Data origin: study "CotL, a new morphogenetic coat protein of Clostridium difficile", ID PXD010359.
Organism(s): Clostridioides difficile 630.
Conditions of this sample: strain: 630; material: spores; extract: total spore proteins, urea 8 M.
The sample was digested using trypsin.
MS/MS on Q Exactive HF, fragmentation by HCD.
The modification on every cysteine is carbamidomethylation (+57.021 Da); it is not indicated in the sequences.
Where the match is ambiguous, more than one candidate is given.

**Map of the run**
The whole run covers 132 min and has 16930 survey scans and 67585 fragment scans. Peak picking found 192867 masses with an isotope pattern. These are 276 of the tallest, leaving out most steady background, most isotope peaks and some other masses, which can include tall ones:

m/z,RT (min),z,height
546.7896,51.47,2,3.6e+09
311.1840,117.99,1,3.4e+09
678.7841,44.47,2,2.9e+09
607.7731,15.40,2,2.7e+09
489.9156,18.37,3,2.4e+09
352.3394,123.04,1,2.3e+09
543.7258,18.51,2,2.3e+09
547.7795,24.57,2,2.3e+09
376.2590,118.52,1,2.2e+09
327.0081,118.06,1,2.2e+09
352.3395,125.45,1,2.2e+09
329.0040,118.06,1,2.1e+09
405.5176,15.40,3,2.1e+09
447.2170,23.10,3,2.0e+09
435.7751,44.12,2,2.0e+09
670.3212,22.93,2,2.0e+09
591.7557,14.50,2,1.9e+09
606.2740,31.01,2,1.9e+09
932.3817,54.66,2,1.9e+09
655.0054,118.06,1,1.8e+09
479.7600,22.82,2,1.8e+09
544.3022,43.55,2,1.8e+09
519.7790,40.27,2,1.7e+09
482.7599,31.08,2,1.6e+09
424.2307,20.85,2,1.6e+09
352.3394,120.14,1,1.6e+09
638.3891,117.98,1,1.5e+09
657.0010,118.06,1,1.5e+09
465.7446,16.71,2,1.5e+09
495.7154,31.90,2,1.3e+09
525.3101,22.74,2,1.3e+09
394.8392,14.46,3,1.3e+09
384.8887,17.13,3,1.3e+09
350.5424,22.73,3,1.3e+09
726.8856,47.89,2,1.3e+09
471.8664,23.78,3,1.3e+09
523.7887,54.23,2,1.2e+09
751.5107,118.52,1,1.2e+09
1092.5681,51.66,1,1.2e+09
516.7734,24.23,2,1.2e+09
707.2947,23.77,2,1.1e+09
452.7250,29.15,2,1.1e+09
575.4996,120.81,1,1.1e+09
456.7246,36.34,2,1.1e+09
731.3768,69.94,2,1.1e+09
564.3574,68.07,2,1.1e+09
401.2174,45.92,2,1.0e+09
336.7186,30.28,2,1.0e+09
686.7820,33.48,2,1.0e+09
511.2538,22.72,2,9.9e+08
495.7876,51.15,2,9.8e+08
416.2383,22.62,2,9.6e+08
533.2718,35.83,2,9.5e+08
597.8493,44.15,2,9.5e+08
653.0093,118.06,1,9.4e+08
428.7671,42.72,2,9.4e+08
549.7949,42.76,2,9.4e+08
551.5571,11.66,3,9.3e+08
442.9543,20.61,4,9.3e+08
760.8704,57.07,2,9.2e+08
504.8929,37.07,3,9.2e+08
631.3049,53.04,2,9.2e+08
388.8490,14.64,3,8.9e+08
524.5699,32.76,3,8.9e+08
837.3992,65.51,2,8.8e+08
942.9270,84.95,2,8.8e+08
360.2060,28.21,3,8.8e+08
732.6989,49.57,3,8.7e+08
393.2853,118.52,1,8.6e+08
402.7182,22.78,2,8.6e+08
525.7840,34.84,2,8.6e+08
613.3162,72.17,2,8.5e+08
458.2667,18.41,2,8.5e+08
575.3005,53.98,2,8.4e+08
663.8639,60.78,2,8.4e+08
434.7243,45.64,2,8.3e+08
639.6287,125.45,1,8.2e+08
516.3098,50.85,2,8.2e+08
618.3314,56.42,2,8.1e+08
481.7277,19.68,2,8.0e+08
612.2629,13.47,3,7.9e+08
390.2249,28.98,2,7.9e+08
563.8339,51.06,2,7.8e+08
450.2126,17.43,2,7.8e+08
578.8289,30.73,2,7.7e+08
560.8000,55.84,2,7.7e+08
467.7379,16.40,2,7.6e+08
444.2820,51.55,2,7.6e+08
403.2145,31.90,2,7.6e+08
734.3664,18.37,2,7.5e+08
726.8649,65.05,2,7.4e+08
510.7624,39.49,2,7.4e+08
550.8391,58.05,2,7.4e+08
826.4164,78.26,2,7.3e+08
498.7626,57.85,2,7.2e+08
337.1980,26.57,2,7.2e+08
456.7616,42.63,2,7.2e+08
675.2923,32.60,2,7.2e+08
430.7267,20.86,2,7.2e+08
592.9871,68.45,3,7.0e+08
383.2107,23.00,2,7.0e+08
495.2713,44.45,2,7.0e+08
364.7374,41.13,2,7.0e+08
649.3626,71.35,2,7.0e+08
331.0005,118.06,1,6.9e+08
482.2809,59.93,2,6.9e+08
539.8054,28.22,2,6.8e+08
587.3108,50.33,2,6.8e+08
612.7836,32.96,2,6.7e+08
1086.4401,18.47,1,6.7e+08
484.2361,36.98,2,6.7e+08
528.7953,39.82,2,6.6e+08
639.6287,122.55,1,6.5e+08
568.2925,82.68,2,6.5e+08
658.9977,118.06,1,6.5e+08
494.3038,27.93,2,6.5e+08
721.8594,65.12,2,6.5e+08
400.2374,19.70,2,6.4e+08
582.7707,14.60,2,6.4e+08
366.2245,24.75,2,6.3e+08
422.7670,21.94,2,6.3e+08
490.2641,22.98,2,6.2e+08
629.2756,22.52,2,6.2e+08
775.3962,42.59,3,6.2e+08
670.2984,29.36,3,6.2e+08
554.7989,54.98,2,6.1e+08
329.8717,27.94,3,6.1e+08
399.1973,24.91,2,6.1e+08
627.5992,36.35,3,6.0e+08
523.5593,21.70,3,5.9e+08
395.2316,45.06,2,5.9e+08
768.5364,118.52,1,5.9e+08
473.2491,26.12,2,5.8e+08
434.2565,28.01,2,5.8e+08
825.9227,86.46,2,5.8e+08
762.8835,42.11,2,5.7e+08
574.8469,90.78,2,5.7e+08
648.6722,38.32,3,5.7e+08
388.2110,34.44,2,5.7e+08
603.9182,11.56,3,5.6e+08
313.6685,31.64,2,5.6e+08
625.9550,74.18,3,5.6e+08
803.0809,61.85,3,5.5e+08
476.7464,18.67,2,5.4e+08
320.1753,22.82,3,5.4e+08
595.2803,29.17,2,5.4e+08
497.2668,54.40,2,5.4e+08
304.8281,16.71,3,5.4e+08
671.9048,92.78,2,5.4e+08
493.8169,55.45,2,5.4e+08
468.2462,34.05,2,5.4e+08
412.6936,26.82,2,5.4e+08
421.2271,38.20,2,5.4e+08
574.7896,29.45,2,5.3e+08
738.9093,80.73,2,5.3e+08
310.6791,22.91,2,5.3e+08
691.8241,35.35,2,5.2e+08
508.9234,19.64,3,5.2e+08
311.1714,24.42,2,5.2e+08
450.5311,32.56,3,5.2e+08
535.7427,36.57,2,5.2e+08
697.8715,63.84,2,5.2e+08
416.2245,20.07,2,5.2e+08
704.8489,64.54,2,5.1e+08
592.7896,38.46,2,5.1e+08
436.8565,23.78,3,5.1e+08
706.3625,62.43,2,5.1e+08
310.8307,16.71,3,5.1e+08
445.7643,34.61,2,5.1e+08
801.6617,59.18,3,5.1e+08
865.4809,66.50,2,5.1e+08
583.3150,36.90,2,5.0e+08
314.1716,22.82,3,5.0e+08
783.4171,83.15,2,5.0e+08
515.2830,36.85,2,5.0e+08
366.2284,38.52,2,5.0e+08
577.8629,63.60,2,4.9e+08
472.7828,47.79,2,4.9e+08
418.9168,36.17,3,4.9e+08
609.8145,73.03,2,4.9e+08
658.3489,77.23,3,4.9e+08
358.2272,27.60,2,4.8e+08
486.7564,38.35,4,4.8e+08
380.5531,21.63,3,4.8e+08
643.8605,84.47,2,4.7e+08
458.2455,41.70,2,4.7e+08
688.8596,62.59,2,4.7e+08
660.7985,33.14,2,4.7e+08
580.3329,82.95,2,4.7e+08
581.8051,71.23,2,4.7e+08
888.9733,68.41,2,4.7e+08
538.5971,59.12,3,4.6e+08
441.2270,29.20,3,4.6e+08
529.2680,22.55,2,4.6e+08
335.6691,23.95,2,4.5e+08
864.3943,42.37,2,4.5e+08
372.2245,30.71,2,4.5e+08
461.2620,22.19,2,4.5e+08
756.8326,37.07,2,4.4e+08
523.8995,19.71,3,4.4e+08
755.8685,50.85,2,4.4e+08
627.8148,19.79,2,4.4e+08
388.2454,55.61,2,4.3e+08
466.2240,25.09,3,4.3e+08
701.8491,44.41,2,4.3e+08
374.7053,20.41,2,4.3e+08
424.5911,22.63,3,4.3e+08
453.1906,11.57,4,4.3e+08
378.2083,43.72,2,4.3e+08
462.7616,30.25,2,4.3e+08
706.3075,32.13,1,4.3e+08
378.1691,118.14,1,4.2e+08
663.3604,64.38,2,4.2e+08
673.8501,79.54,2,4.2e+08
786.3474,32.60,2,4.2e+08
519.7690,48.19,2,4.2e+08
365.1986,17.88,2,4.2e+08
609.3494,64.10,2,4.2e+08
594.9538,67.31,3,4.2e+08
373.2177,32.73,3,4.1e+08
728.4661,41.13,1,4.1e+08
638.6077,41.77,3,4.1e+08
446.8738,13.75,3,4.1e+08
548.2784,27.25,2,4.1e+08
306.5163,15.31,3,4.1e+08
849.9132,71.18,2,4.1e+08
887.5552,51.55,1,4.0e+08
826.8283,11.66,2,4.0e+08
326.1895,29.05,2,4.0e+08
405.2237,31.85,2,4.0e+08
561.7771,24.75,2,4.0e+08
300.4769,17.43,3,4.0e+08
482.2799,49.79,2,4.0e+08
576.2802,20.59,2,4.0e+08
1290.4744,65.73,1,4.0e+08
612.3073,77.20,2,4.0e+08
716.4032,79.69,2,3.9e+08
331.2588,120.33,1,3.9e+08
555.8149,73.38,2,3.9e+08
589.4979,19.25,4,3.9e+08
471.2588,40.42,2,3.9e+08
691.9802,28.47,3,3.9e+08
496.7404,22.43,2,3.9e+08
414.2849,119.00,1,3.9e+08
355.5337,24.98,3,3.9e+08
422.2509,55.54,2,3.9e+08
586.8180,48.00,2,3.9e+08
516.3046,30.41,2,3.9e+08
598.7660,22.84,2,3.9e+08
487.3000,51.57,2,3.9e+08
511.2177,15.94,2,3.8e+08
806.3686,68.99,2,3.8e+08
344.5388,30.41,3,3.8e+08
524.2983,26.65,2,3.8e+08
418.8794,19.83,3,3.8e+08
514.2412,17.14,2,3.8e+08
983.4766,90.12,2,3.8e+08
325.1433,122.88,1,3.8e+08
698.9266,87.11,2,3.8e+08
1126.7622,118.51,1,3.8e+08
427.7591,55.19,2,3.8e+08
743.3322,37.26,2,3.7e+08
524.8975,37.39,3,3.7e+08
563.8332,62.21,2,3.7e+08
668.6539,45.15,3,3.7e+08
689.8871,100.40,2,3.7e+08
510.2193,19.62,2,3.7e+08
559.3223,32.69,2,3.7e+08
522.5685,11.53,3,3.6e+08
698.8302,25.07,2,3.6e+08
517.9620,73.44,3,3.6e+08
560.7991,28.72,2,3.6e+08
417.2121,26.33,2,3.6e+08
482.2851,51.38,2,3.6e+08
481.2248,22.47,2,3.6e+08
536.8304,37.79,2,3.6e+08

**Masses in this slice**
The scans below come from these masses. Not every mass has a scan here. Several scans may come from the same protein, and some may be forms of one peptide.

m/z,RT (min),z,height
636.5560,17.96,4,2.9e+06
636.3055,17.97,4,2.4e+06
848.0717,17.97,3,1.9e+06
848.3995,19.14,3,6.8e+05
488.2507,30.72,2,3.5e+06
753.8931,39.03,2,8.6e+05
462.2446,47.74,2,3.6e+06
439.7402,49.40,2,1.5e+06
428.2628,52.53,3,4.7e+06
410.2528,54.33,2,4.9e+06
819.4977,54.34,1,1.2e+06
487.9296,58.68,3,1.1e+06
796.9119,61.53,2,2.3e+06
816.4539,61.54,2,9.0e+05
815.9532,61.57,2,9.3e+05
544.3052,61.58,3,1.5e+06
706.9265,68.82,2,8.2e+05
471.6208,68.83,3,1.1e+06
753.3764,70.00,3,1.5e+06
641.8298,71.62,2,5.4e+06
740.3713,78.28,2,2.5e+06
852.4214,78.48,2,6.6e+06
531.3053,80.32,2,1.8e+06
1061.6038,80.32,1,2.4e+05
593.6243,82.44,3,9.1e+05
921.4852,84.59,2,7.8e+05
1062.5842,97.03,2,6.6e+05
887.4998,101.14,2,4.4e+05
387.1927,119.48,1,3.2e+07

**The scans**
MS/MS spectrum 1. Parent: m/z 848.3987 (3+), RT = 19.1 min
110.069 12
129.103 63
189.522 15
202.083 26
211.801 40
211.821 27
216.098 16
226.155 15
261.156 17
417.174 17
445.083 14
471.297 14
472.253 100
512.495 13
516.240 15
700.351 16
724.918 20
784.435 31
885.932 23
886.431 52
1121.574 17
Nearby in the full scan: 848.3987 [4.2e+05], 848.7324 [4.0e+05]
Possible sequences: {"SNTNVEQPKEEN(+0.98)NTEKEVPNNK": "about even, 50%", "SNTNVEQPKEENN(+0.98)TEKEVPNNK": "about even, 40%"}
Source protein: Exported protein (CD630_36690, Q181S4)
Peak labels, assuming the first: 129.10: y1-18, 202.08: b2, 261.16: y2, 417.17: b4, 472.25: y4, 516.24: b5, 885.93: y15^2

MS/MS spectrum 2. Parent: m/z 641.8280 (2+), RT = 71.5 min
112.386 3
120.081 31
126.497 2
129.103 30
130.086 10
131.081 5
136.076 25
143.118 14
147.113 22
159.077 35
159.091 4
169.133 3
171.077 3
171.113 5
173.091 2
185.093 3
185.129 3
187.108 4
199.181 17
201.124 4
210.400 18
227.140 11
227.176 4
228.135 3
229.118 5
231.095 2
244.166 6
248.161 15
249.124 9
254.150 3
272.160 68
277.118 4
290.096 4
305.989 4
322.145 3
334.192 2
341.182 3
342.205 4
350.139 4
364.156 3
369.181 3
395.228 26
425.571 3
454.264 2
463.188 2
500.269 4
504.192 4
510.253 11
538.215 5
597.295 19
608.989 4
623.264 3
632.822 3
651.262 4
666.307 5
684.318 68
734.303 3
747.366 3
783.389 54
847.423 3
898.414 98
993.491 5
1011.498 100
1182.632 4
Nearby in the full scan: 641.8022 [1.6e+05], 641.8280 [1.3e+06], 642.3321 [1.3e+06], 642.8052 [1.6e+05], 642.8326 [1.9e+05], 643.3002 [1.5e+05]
Possible sequences: {"TGILDVSSDFTK": "almost certain, 99%"}
Source protein: Exported protein (CD630_36690, Q181S4)
Peak labels: 120.08: Imm-F, 129.10: y1-18, 130.09: y1-17, 131.08: a2, 143.12: int GI-28, 147.11: y1, 159.08: b2, 171.11: int GI, 187.11: int VS, 199.18: int IL-28, 201.12: int LD-28, 227.18: int IL, 229.12: int LD, 244.17: a3, 248.16: y2, 249.12: int FT, 254.15: b3-18, 272.16: b3, 290.10: int SSD, 342.21: int ILD, 395.23: y3, 500.27: b5, 510.25: y4, 597.30: y5, 632.82: p-18^2, 666.31: y6-18, 684.32: y6, 783.39: y7, 898.41: y8, 993.49: y9-18, 1011.50: y9

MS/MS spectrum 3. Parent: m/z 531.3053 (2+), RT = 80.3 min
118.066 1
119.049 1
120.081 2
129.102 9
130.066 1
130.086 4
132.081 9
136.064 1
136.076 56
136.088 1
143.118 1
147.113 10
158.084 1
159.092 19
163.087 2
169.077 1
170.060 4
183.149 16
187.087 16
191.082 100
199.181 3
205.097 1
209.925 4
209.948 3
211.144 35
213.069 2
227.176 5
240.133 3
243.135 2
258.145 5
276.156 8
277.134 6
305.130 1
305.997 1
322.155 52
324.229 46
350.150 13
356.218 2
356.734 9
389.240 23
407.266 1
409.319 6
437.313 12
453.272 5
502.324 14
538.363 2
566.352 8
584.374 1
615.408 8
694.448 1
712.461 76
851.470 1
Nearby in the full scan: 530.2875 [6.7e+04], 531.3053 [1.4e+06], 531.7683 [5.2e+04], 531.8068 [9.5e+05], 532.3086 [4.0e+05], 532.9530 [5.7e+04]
Possible sequences: {"YWPLIIEK": "almost certain, 99%"}
Source protein: Uncharacterized protein (CD630_10370, Q18AN7)
Peak labels: 129.10: y1-18, 130.09: y1-17, 136.08: Imm-Y, 147.11: y1, 159.09: Imm-W, 183.15: int PL-28, 199.18: int LI-28, 211.14: int PL, 227.18: int LI, 243.14: int IE, 258.15: y2-18, 276.16: y2, 322.16: a2, 324.23: int PLI, 350.15: b2, 356.22: int IIE, 356.73: y6^2, 389.24: y3, 437.31: int PLII, 502.32: y4, 566.35: int PLIIE, 615.41: y5, 694.45: y6-18, 712.46: y6

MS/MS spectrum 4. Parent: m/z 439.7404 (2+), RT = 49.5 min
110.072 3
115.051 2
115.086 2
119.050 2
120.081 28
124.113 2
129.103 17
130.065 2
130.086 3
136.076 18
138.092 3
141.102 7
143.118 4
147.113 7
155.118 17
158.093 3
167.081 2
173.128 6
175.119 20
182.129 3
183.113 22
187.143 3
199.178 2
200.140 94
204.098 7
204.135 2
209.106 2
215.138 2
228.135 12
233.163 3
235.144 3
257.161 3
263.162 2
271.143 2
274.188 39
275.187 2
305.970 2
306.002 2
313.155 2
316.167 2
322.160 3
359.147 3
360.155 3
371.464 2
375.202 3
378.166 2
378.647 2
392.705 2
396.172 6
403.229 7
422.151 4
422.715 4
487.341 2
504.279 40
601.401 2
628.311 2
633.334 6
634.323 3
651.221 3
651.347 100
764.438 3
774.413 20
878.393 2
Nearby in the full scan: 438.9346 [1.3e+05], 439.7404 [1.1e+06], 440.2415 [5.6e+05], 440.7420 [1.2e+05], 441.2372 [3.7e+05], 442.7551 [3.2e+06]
Possible sequences: {"NLFTEVR": "almost certain, 99%"}
Source protein: Uncharacterized protein (CD630_10370, Q18AN7)
Peak labels: 120.08: Imm-F, 158.09: y1-17, 175.12: y1, 200.14: a2, 228.14: b2, 257.16: y2-17, 274.19: y2, 360.16: int FTE-18, 375.20: b3, 378.17: int FTE, 403.23: y3, 504.28: y4, 633.33: y5-18, 634.32: y5-17, 651.35: y5, 764.44: y6

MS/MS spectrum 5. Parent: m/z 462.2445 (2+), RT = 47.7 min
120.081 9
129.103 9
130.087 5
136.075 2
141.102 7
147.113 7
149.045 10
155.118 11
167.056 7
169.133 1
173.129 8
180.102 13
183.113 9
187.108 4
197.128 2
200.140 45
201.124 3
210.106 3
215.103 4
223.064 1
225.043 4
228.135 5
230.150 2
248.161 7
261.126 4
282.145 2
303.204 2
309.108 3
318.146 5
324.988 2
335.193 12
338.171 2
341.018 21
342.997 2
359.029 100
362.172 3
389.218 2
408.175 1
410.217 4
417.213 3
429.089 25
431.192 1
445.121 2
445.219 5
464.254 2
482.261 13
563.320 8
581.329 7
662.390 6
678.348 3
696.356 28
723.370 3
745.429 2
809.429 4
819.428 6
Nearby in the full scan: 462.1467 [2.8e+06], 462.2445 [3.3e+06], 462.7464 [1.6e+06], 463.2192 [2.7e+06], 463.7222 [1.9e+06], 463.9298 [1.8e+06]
Possible sequences: {"NIDVFSTK": "almost certain, 99%"}
Source protein: Uncharacterized protein (CD630_10370, Q18AN7)
Peak labels: 120.08: Imm-F, 129.10: y1-18, 130.09: y1-17, 147.11: y1, 200.14: a2, 228.14: b2, 230.15: y2-18, 248.16: y2, 335.19: y3, 362.17: int DVF, 464.25: y4-18, 482.26: y4, 563.32: y5-18, 581.33: y5, 678.35: y6-18, 696.36: y6

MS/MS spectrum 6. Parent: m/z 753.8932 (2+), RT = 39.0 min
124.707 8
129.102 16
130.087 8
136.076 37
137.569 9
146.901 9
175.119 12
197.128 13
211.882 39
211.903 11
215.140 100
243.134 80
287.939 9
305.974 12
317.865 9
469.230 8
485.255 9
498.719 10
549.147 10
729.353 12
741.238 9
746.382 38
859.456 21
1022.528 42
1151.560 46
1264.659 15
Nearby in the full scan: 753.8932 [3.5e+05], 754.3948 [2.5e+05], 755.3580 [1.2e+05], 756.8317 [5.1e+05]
Possible sequences: {"EIIEYINNNKEK": "highly likely, 90%"}
Source protein: Cobalt-precorrin-6Y C(5)-methyltransferase (Cobalt-precorrin-6 methyltransferase) (Cobalt-precorrin-6Y methylase) (cbiE, Q180S5)
Peak labels: 129.10: y1-18, 130.09: y1-17, 136.08: Imm-Y, 215.14: a2, 243.13: b2, 485.26: b4, 729.35: y6-17, 746.38: y6, 859.46: y7, 1022.53: y8, 1151.56: y9, 1264.66: y10

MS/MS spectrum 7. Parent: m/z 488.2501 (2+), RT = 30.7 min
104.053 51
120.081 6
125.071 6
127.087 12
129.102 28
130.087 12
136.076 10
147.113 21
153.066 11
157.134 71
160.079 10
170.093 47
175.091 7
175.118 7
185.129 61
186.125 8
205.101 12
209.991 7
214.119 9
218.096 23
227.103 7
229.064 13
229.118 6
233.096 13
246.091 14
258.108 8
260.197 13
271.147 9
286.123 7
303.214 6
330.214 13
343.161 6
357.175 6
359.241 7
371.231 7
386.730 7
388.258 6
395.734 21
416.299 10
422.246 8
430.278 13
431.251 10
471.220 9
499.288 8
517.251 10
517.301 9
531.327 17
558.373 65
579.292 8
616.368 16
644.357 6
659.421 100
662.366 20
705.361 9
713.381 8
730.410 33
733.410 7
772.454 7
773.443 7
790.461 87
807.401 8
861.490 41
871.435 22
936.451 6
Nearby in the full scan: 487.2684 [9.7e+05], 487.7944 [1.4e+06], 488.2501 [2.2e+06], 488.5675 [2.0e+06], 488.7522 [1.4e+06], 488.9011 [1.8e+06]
Possible sequences: {"NMNVEQIK": "almost certain, 99%"}
Source protein: Exported protein (CD630_36690, Q181S4)
Peak labels: 104.05: Imm-M, 129.10: y1-18, 130.09: y1-17, 147.11: y1, 218.10: a2, 229.06: b2-17, 246.09: b2, 260.20: y2, 343.16: int NVE, 357.18: int VEQ, 371.23: y3-17, 388.26: y3, 471.22: int NVEQ, 499.29: y4-18, 517.30: y4, 616.37: y5, 713.38: y6-17, 730.41: y6
Further peaks fit a co-eluting peptide: LAMTAAIRK (2+), giving 185.13: b2, 303.21: y2, 416.30: y3, 558.37: y5, 659.42: y6, 790.46: y7

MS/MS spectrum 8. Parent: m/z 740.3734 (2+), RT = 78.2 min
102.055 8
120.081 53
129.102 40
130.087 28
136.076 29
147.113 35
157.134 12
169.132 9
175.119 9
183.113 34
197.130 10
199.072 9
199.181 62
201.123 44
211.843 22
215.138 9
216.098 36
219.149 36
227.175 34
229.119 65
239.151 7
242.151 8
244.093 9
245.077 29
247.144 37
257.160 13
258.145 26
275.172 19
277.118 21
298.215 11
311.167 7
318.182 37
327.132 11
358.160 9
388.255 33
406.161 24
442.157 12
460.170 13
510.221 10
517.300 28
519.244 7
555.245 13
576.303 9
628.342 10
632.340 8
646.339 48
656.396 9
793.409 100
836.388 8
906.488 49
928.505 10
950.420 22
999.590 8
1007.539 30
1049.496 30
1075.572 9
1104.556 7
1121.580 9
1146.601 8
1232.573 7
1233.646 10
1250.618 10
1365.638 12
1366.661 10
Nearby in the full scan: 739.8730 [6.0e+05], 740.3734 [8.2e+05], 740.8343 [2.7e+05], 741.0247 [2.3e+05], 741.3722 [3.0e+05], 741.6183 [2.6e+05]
Possible sequences: {"IDENTLFEELQK with an M+1 precursor": "almost certain, 99%"}
Source protein: Exported protein (CD630_36690, Q181S4)
Peak labels: 102.06: Imm-E, 120.08: Imm-F, 129.10: y1-18, 130.09: y1-17, 147.11: y1, 197.13: int TL-18, 201.12: a2, 215.14: int TL, 216.10: int NT, 229.12: b2, 242.15: int LQ, 244.09: int EN, 245.08: int DE, 257.16: y2-18, 258.15: y2-17, 275.17: y2, 277.12: int FE, 358.16: b3, 388.26: y3, 406.16: int FEE, 460.17: int DENT, 517.30: y4, 519.24: int LFEE, 555.25: b5-18, 646.34: y5, 793.41: y6, 906.49: y7, 1007.54: y8, 1104.56: y9-17, 1121.58: y9, 1250.62: y10, 1365.64: y11

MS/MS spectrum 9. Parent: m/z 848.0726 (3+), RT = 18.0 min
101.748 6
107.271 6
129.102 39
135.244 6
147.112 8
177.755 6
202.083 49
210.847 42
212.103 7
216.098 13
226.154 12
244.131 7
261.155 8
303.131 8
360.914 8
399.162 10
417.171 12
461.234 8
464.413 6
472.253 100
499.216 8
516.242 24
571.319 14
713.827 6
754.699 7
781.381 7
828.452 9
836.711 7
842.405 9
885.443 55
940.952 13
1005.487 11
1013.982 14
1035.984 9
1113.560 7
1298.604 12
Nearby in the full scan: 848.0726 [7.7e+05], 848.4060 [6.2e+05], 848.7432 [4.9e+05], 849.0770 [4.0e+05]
Possible sequences: {"SNTNVEQPKEENNTEKEVPNNK": "highly likely, 90%"}
Source protein: Exported protein (CD630_36690, Q181S4)
Peak labels: 129.10: y1-18, 147.11: y1, 202.08: b2, 212.10: int PN, 216.10: int NT, 226.15: int PK, 244.13: y2-17, 261.16: y2, 303.13: b3, 399.16: b4-18, 417.17: b4, 472.25: y4, 499.22: b5-17, 516.24: b5, 571.32: y5, 828.45: y7, 842.41: p-17^3, 885.44: y15^2, 940.95: y16-17^2, 1005.49: y17-17^2, 1013.98: y17^2, 1035.98: b18^2

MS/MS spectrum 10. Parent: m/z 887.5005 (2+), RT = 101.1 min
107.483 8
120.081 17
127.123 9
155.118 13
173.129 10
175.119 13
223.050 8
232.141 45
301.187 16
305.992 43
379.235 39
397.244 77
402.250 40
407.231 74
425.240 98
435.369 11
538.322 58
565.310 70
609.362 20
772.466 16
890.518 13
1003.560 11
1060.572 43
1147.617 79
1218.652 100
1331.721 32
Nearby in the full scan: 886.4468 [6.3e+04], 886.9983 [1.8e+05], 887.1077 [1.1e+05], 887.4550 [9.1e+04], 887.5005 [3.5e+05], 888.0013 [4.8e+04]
Possible sequences: {"QISIIASGDPLIYGIGR with an M+1 precursor": "almost certain, 99%"}
Source protein: Cobalt-precorrin-6Y C(5)-methyltransferase (Cobalt-precorrin-6 methyltransferase) (Cobalt-precorrin-6Y methylase) (cbiE, Q180S5)
Peak labels: 175.12: y1, 232.14: y2, 301.19: a3, 402.25: y4, 425.24: b4-17, 538.32: b5-17, 565.31: y5, 609.36: b6-17, 1003.56: y9, 1060.57: y10, 1147.62: y11, 1218.65: y12

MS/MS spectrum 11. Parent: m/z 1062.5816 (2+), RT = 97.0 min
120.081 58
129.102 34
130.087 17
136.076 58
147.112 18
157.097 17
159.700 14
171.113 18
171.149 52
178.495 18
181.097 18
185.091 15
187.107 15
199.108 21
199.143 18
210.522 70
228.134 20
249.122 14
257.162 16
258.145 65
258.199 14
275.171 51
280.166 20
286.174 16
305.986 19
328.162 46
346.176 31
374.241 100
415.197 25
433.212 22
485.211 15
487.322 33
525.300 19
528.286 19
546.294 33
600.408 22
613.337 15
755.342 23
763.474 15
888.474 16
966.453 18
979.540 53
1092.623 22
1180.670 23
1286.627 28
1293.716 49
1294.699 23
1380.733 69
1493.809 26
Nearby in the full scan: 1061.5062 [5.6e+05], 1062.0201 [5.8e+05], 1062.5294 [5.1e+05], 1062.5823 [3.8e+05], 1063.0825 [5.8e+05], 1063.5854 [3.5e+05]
Possible sequences: {"VVSPTFISNSLSEYLIVQK": "almost certain, 99%"}
Source protein: Uncharacterized protein (CD630_10370, Q18AN7)
Peak labels: 120.08: Imm-F, 129.10: y1-18, 130.09: y1-17, 136.08: Imm-Y, 147.11: y1, 157.10: int SP-28, 171.11: int PT-28, 171.15: a2, 181.10: int PT-18, 185.09: int SP, 187.11: int VS, 199.11: int PT, 199.14: b2, 228.13: int VQ, 249.12: int TF, 257.16: y2-18, 258.15: y2-17, 275.17: y2, 286.17: b3, 328.16: int PTF-18, 346.18: int PTF, 374.24: y3, 487.32: y4, 546.29: int PTFIS, 600.41: y5, 613.34: b6-18, 763.47: y6, 979.54: y8, 1092.62: y9, 1293.72: y11, 1380.73: y12, 1493.81: y13

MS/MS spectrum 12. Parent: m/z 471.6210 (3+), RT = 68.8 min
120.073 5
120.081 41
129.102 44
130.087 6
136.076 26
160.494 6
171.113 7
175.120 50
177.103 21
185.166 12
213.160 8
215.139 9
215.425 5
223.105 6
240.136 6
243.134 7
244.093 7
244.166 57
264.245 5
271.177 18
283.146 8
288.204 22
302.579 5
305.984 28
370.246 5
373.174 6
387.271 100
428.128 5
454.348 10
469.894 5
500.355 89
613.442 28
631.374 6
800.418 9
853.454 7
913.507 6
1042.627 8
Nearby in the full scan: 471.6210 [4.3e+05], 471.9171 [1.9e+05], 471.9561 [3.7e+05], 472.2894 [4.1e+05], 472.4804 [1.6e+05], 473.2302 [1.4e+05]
Possible sequences: {"IEKDISNLIVLR": "almost certain, 99%"}
Source protein: Uncharacterized protein (CD630_10370, Q18AN7)
Peak labels: 175.12: y1, 185.17: int IV-28, 213.16: int IV, 215.14: a2, 243.13: b2, 271.18: y2-17, 288.20: y2, 370.25: y3-17, 373.17: int EKD, 387.27: y3, 500.36: y4, 613.44: y5, 800.42: b7, 913.51: b8, 1042.63: y9

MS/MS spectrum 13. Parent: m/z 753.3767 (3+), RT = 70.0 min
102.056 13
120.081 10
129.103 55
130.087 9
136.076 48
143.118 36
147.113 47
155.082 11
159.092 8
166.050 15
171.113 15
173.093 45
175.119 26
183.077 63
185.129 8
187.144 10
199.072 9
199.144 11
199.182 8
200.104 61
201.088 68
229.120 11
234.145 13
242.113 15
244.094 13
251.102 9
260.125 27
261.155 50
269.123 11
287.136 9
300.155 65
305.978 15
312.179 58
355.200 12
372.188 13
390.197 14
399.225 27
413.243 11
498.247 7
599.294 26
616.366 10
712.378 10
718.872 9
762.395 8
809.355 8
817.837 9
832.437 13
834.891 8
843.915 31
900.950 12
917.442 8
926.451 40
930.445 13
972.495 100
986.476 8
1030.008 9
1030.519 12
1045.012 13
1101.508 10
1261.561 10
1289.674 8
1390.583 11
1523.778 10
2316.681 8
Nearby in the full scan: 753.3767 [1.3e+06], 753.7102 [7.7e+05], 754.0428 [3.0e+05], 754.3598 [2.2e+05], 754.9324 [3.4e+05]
Possible sequences: {"AQSATIYSFDVDKTDLIENK": "almost certain, 99%"}
Source protein: Exported protein (CD630_36690, Q181S4)
Peak labels: 102.06: Imm-E, 120.08: Imm-F, 129.10: y1-18, 130.09: y1-17, 136.08: Imm-Y, 147.11: y1, 183.08: b2-17, 200.10: b2, 242.11: int SAT-18, 260.13: int SAT, 261.16: y2, 269.12: b3-18, 287.14: b3, 372.19: y3-18, 390.20: y3, 616.37: y5, 718.87: y12^2, 762.40: y13^2, 832.44: y7, 843.92: y14^2, 926.45: b17-17^2, 1030.01: y18^2, 1289.67: y11, 1523.78: y13

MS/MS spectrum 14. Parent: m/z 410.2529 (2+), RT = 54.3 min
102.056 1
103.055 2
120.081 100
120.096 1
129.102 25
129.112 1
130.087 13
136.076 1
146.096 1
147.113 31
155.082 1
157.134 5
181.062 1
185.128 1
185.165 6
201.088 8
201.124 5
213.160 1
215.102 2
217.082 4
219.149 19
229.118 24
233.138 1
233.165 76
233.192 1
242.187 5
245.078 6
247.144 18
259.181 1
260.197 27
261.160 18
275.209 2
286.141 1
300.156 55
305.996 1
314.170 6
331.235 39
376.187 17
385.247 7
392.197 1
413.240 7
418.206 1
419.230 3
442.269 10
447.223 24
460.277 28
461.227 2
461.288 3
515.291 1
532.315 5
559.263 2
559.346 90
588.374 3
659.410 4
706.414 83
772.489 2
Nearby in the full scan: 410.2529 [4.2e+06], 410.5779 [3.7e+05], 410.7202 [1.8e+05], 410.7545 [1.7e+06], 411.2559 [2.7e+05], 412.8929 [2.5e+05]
Possible sequences: {"IFVEALK": "almost certain, 99%"}
Source protein: Uncharacterized protein (CD630_10370, Q18AN7)
Peak labels: 102.06: Imm-E, 120.08: Imm-F, 129.10: y1-18, 130.09: y1-17, 147.11: y1, 157.13: int AL-28, 185.13: int AL, 201.09: int EA, 201.12: int VE-28, 219.15: int FV-28, 229.12: int VE, 233.17: a2, 242.19: y2-18, 247.14: int FV, 260.20: y2, 261.16: b2, 300.16: int VEA, 314.17: int EAL, 331.24: y3, 376.19: int FVE, 413.24: int VEAL, 442.27: y4-18, 447.22: int FVEA, 460.28: y4, 559.35: y5, 706.41: y6

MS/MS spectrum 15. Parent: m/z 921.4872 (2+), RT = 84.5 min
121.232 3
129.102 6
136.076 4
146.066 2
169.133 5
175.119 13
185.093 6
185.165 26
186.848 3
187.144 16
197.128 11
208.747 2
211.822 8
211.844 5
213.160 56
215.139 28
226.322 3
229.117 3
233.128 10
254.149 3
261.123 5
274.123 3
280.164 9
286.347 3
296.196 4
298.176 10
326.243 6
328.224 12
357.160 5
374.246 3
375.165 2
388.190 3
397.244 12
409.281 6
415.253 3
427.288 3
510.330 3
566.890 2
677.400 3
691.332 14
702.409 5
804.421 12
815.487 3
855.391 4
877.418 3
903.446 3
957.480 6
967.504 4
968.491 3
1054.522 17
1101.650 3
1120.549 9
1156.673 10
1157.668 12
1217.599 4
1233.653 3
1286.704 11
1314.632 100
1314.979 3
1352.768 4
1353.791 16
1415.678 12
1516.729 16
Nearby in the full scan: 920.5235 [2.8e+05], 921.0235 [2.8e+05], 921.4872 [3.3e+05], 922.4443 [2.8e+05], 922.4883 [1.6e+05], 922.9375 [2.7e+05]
Possible sequences: {"IVITTPYSYISSNIDR": "almost certain, 99%"}
Source protein: Uncharacterized protein (CD630_10370, Q18AN7)
Peak labels: 136.08: Imm-Y, 175.12: y1, 185.17: a2, 187.14: int IT-28, 197.13: int IT-18, 213.16: b2, 215.14: int IT, 229.12: int ID, 233.13: int PY-28, 261.12: int PY, 326.24: b3, 409.28: b4-18, 415.25: int VITT, 427.29: b4, 510.33: b5-18, 691.33: y6, 804.42: y7, 1054.52: y9, 1314.63: y11, 1415.68: y12, 1516.73: y13

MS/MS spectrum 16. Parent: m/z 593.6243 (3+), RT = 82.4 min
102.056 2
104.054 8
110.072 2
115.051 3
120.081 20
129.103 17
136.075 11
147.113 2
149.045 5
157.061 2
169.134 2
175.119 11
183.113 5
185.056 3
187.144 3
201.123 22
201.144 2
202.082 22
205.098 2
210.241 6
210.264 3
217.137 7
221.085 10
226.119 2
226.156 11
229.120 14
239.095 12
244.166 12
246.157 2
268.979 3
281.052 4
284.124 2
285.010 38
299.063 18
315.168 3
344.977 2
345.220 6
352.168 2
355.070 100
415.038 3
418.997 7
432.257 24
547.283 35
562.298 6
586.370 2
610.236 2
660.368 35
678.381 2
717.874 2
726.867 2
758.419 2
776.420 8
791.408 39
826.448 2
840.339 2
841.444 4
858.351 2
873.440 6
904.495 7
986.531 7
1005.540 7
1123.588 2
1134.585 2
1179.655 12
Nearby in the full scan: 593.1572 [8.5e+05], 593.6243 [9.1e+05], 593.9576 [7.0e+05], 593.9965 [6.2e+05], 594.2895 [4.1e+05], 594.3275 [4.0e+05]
Possible sequences: {"SNLGSDAETLMLDSVAR": "almost certain, 99%"}
Source protein: Exported protein (CD630_36690, Q181S4)
Peak labels: 102.06: Imm-E, 104.05: Imm-M, 175.12: y1, 185.06: b2-17, 202.08: b2, 246.16: y2, 315.17: b3, 432.26: y4, 547.28: y5, 660.37: y6, 791.41: y7, 858.35: b9-17, 904.50: y8, 1005.54: y9, 1134.59: y10

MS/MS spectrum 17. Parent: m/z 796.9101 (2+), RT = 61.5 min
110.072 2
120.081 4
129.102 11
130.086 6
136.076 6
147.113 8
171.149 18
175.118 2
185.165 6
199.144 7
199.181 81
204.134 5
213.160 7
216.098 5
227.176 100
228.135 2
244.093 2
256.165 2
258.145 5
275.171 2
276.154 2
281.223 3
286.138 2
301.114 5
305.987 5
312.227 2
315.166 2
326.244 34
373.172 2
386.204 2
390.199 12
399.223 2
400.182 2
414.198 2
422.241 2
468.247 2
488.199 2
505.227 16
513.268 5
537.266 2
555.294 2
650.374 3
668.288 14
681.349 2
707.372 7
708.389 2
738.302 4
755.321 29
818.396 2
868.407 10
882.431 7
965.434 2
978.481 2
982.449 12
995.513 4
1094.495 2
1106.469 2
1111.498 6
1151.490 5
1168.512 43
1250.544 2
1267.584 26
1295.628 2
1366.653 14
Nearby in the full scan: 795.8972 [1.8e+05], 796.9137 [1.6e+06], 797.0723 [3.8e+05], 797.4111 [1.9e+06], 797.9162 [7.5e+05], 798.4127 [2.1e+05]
Possible sequences: {"IIVVGENLSYDNEK": "almost certain, 99%"}
Source protein: Cobalt-precorrin-6Y C(5)-methyltransferase (Cobalt-precorrin-6 methyltransferase) (Cobalt-precorrin-6Y methylase) (cbiE, Q180S5)
Peak labels: 129.10: y1-18, 130.09: y1-17, 136.08: Imm-Y, 147.11: y1, 171.15: int VV-28, 185.17: int IV-28, 199.14: int VV, 199.18: a2, 213.16: int IV, 216.10: int EN-28, 227.18: b2, 228.14: int NL, 244.09: int EN, 256.17: int VVG, 258.15: y2-18, 276.15: y2, 286.14: int VGE, 301.11: int GEN, 312.23: int IVV, 315.17: int NLS, 326.24: b3, 373.17: y3-17, 390.20: y3, 400.18: int VGEN, 414.20: int GENL, 488.20: y4-17, 505.23: y4, 668.29: y5, 708.39: b7-17, 738.30: y6-17, 755.32: y6, 868.41: y7, 982.45: y8, 1111.50: y9, 1151.49: y10-17, 1168.51: y10, 1250.54: y11-17, 1267.58: y11, 1366.65: y12

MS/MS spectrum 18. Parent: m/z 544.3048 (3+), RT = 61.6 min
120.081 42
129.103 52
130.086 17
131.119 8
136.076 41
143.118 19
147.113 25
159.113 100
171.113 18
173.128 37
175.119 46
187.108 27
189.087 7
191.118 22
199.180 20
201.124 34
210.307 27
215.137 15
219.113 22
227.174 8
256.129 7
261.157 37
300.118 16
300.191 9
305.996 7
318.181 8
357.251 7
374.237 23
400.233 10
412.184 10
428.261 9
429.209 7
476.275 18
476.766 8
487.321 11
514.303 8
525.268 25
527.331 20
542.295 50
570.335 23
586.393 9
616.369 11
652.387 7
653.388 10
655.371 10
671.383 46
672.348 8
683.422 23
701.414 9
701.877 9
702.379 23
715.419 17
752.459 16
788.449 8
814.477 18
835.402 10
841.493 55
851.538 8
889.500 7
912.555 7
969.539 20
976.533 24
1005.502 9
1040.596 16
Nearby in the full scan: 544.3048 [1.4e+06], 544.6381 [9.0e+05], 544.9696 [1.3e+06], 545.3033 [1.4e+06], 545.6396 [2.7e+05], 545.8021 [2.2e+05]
Possible sequences: {"KGENLISTSDVLIGGK": "almost certain, 99%"}
Source protein: Cobalt-precorrin-6Y C(5)-methyltransferase (Cobalt-precorrin-6 methyltransferase) (Cobalt-precorrin-6Y methylase) (cbiE, Q180S5)
Peak labels: 129.10: y1-18, 130.09: y1-17, 147.11: y1, 187.11: y2-17, 261.16: y3, 374.24: y4, 412.18: b4-17, 429.21: b4, 487.32: y5, 525.27: b5-17, 542.30: b5, 586.39: y6, 655.37: b6, 683.42: y7-18, 701.41: y7, 788.45: y8, 889.50: y9, 976.53: y10

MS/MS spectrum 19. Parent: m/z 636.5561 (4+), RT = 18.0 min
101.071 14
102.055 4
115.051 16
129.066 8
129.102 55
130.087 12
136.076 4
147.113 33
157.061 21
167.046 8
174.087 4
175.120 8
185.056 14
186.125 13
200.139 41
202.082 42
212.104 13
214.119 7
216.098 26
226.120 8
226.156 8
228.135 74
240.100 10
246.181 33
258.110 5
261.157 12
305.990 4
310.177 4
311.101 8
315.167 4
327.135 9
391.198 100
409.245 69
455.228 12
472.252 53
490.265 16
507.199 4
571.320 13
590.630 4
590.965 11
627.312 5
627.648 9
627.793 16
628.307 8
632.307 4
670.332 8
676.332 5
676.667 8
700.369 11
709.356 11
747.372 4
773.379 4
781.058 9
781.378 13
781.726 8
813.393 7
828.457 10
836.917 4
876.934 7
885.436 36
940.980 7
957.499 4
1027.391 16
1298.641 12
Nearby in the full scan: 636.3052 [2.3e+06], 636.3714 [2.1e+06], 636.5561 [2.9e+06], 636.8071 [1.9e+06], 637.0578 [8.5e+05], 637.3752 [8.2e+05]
Possible sequences: {"SNTNVEQPKEENNTEKEVPNNK with an M+1 precursor": "highly likely, 95%"}
Source protein: Exported protein (CD630_36690, Q181S4)
Peak labels: 101.07: Imm-Q, 102.06: Imm-E, 129.10: y1-18, 130.09: y1-17, 147.11: y1, 174.09: a2, 185.06: b2-17, 202.08: b2, 261.16: y2, 315.17: int TNV, 455.23: y4-17, 472.25: y4, 571.32: y5, 590.63: y15^3, 590.97: y15^3 iso1, 676.33: y17^3, 676.67: y17^3 iso1, 700.37: y6, 709.36: y18^3, 747.37: y19^3, 781.06: y20^3, 828.46: y7, 836.92: y14^2, 876.93: y15-17^2, 885.44: y15^2, 957.50: y8

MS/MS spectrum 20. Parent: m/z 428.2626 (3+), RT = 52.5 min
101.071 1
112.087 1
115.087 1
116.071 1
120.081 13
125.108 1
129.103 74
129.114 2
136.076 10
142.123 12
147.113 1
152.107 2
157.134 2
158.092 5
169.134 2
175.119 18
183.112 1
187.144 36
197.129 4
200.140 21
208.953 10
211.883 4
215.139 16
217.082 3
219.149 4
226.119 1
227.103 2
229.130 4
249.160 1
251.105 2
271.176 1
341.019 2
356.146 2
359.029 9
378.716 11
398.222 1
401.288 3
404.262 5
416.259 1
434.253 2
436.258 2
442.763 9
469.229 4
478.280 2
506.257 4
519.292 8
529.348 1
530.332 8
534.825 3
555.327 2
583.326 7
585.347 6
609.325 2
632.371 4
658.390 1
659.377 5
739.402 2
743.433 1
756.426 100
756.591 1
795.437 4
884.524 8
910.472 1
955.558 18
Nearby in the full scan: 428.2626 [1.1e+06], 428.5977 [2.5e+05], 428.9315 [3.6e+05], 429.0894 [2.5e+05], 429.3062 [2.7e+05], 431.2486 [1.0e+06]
Possible sequences: {"ITIAKPEEIIR": "almost certain, 99%"}
Source protein: Cobalt-precorrin-6Y C(5)-methyltransferase (Cobalt-precorrin-6 methyltransferase) (Cobalt-precorrin-6Y methylase) (cbiE, Q180S5)
Peak labels: 112.09: Imm-R-17, 129.11: Imm-R, 158.09: y1-17, 175.12: y1, 187.14: a2, 197.13: b2-18, 200.14: int AK, 215.14: b2, 227.10: int PE, 271.18: y2-17, 356.15: int PEE, 378.72: y6^2, 401.29: y3, 434.25: y7-17^2, 442.76: y7^2, 469.23: int PEEI, 478.28: y8^2, 530.33: y4, 534.83: y9^2, 585.35: y10^2, 659.38: y5, 739.40: y6-17, 756.43: y6, 884.52: y7, 955.56: y8
Further peaks fit a co-eluting peptide: EVKPFVTDYIDKTR (4+), giving 404.26: y3, 519.29: y4, 632.37: y5, 795.44: y6

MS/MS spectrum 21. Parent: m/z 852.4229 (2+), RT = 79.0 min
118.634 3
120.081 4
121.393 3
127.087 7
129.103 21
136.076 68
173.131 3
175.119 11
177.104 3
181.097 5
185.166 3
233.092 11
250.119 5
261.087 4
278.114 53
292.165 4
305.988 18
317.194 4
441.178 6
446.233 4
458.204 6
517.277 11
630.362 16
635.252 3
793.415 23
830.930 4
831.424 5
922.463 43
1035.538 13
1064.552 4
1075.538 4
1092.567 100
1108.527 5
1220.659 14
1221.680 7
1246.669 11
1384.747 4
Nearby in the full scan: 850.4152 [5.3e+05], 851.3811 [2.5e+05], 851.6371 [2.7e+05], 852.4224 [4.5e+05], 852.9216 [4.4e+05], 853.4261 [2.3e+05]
Possible sequences: no peptide assigned

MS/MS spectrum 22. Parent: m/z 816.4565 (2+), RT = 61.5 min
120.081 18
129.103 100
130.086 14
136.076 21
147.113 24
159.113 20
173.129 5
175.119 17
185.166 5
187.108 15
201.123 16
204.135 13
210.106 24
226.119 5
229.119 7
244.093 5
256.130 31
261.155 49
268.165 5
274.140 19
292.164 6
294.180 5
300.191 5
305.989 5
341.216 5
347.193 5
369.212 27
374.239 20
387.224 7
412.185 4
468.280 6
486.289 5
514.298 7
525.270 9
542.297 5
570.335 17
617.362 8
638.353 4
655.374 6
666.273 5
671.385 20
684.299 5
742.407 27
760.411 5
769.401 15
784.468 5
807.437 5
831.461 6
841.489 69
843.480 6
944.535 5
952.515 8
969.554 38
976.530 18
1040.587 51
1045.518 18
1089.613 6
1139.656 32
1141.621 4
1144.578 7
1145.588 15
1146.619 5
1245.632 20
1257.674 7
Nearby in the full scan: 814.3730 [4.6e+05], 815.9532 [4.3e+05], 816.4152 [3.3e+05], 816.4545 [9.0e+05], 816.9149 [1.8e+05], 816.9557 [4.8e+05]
Possible sequences: {"KGENLISTSDVLIGGK with an M+1 precursor": "almost certain, 99%"}
Source protein: Cobalt-precorrin-6Y C(5)-methyltransferase (Cobalt-precorrin-6 methyltransferase) (Cobalt-precorrin-6Y methylase) (cbiE, Q180S5)
Peak labels: 129.10: y1-18, 130.09: y1-17, 147.11: y1, 187.11: y2-17, 204.14: y2, 261.16: y3, 341.22: int NLI, 374.24: y4, 412.19: b4-17, 514.30: a5, 525.27: b5-17, 542.30: b5, 638.35: b6-17, 655.37: b6, 742.41: b7, 807.44: p-17^2, 976.53: y10, 1045.52: b10, 1089.61: y11, 1144.58: b11, 1145.59: b11 iso1, 1257.67: b12

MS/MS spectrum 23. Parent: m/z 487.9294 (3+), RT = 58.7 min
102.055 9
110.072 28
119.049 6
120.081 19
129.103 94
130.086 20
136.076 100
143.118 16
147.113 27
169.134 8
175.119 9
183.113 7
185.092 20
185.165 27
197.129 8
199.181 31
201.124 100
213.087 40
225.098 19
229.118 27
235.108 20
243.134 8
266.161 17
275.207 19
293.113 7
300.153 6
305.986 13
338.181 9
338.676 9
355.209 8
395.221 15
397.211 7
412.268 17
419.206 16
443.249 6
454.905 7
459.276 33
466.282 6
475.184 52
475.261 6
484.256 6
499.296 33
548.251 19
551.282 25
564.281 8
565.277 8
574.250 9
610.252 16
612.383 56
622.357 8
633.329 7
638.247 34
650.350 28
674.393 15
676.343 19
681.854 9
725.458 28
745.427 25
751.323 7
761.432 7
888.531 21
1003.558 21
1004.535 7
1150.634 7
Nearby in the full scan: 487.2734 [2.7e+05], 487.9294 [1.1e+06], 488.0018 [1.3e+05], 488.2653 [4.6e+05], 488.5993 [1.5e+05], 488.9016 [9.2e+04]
Possible sequences: {"VPDFDYILSHKK": "almost certain, 99%"}
Source protein: Cobalt-precorrin-6Y C(5)-methyltransferase (Cobalt-precorrin-6 methyltransferase) (Cobalt-precorrin-6Y methylase) (cbiE, Q180S5)
Peak labels: 110.07: Imm-H, 120.08: Imm-F, 129.10: y1-18, 130.09: y1-17, 136.08: Imm-Y, 147.11: y1, 169.13: a2, 197.13: b2, 275.21: y2, 338.18: int LSH, 412.27: y3, 454.91: y11^3, 475.18: int PDFD, 499.30: y4, 574.25: b5, 612.38: y5, 633.33: y10^2, 638.25: int PDFDY, 681.85: y11^2, 725.46: y6, 888.53: y7, 1003.56: y8, 1150.63: y9

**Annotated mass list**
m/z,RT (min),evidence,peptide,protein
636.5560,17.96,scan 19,SNTNVEQPKEENNTEKEVPNNK with an M+1 precursor,Exported protein (Q181S4)
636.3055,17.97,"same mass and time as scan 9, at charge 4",SNTNVEQPKEENNTEKEVPNNK,Exported protein (Q181S4)
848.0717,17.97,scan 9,SNTNVEQPKEENNTEKEVPNNK,Exported protein (Q181S4)
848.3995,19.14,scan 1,SNTNVEQPKEEN(+0.98)NTEKEVPNNK (uncertain),Exported protein (Q181S4)
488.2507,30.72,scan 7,NMNVEQIK,Exported protein (Q181S4)
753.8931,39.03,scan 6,EIIEYINNNKEK,cbiE
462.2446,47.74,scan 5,NIDVFSTK,Uncharacterized protein (Q18AN7)
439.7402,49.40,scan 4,NLFTEVR,Uncharacterized protein (Q18AN7)
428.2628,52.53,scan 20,ITIAKPEEIIR,cbiE
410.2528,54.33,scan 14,IFVEALK,Uncharacterized protein (Q18AN7)
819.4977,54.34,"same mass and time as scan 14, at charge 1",IFVEALK,Uncharacterized protein (Q18AN7)
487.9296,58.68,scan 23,VPDFDYILSHKK,cbiE
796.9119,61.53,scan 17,IIVVGENLSYDNEK,cbiE
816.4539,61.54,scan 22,KGENLISTSDVLIGGK with an M+1 precursor,cbiE
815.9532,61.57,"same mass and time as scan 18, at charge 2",KGENLISTSDVLIGGK,cbiE
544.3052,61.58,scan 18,KGENLISTSDVLIGGK,cbiE
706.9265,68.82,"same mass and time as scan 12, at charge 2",IEKDISNLIVLR,Uncharacterized protein (Q18AN7)
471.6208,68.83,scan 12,IEKDISNLIVLR,Uncharacterized protein (Q18AN7)
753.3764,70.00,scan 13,AQSATIYSFDVDKTDLIENK,Exported protein (Q181S4)
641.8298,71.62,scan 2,TGILDVSSDFTK,Exported protein (Q181S4)
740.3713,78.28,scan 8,IDENTLFEELQK with an M+1 precursor,Exported protein (Q181S4)
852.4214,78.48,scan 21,unknown,-
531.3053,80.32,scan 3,YWPLIIEK,Uncharacterized protein (Q18AN7)
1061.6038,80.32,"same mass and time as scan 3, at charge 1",YWPLIIEK,Uncharacterized protein (Q18AN7)
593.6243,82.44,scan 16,SNLGSDAETLMLDSVAR,Exported protein (Q181S4)
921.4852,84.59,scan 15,IVITTPYSYISSNIDR,Uncharacterized protein (Q18AN7)
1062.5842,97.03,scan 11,VVSPTFISNSLSEYLIVQK,Uncharacterized protein (Q18AN7)
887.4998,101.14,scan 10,QISIIASGDPLIYGIGR with an M+1 precursor,cbiE
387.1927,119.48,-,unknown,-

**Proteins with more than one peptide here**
- Scans 1, 2, 7, 8, 9, 13, 16 and 19: 6 peptides of Exported protein (CD630_36690, Q181S4). These scans cover residues 38-59, 70-89, 95-106, 129-157 and 162-169 of its 191 residues.
- Scans 3, 4, 5, 11, 12, 14 and 15: 7 peptides of Uncharacterized protein (CD630_10370, Q18AN7). These scans cover residues 76-83, 91-109, 212-218, 355-362, 497-503, 524-539 and 556-567 of its 637 residues.
- Scans 6, 10, 17, 18, 20, 22 and 23: 6 peptides of Cobalt-precorrin-6Y C(5)-methyltransferase (Cobalt-precorrin-6 methyltransferase) (Cobalt-precorrin-6Y methylase) (cbiE, Q180S5). These scans cover residues 18-33, 55-83, 126-137 and 163-187 of its 202 residues.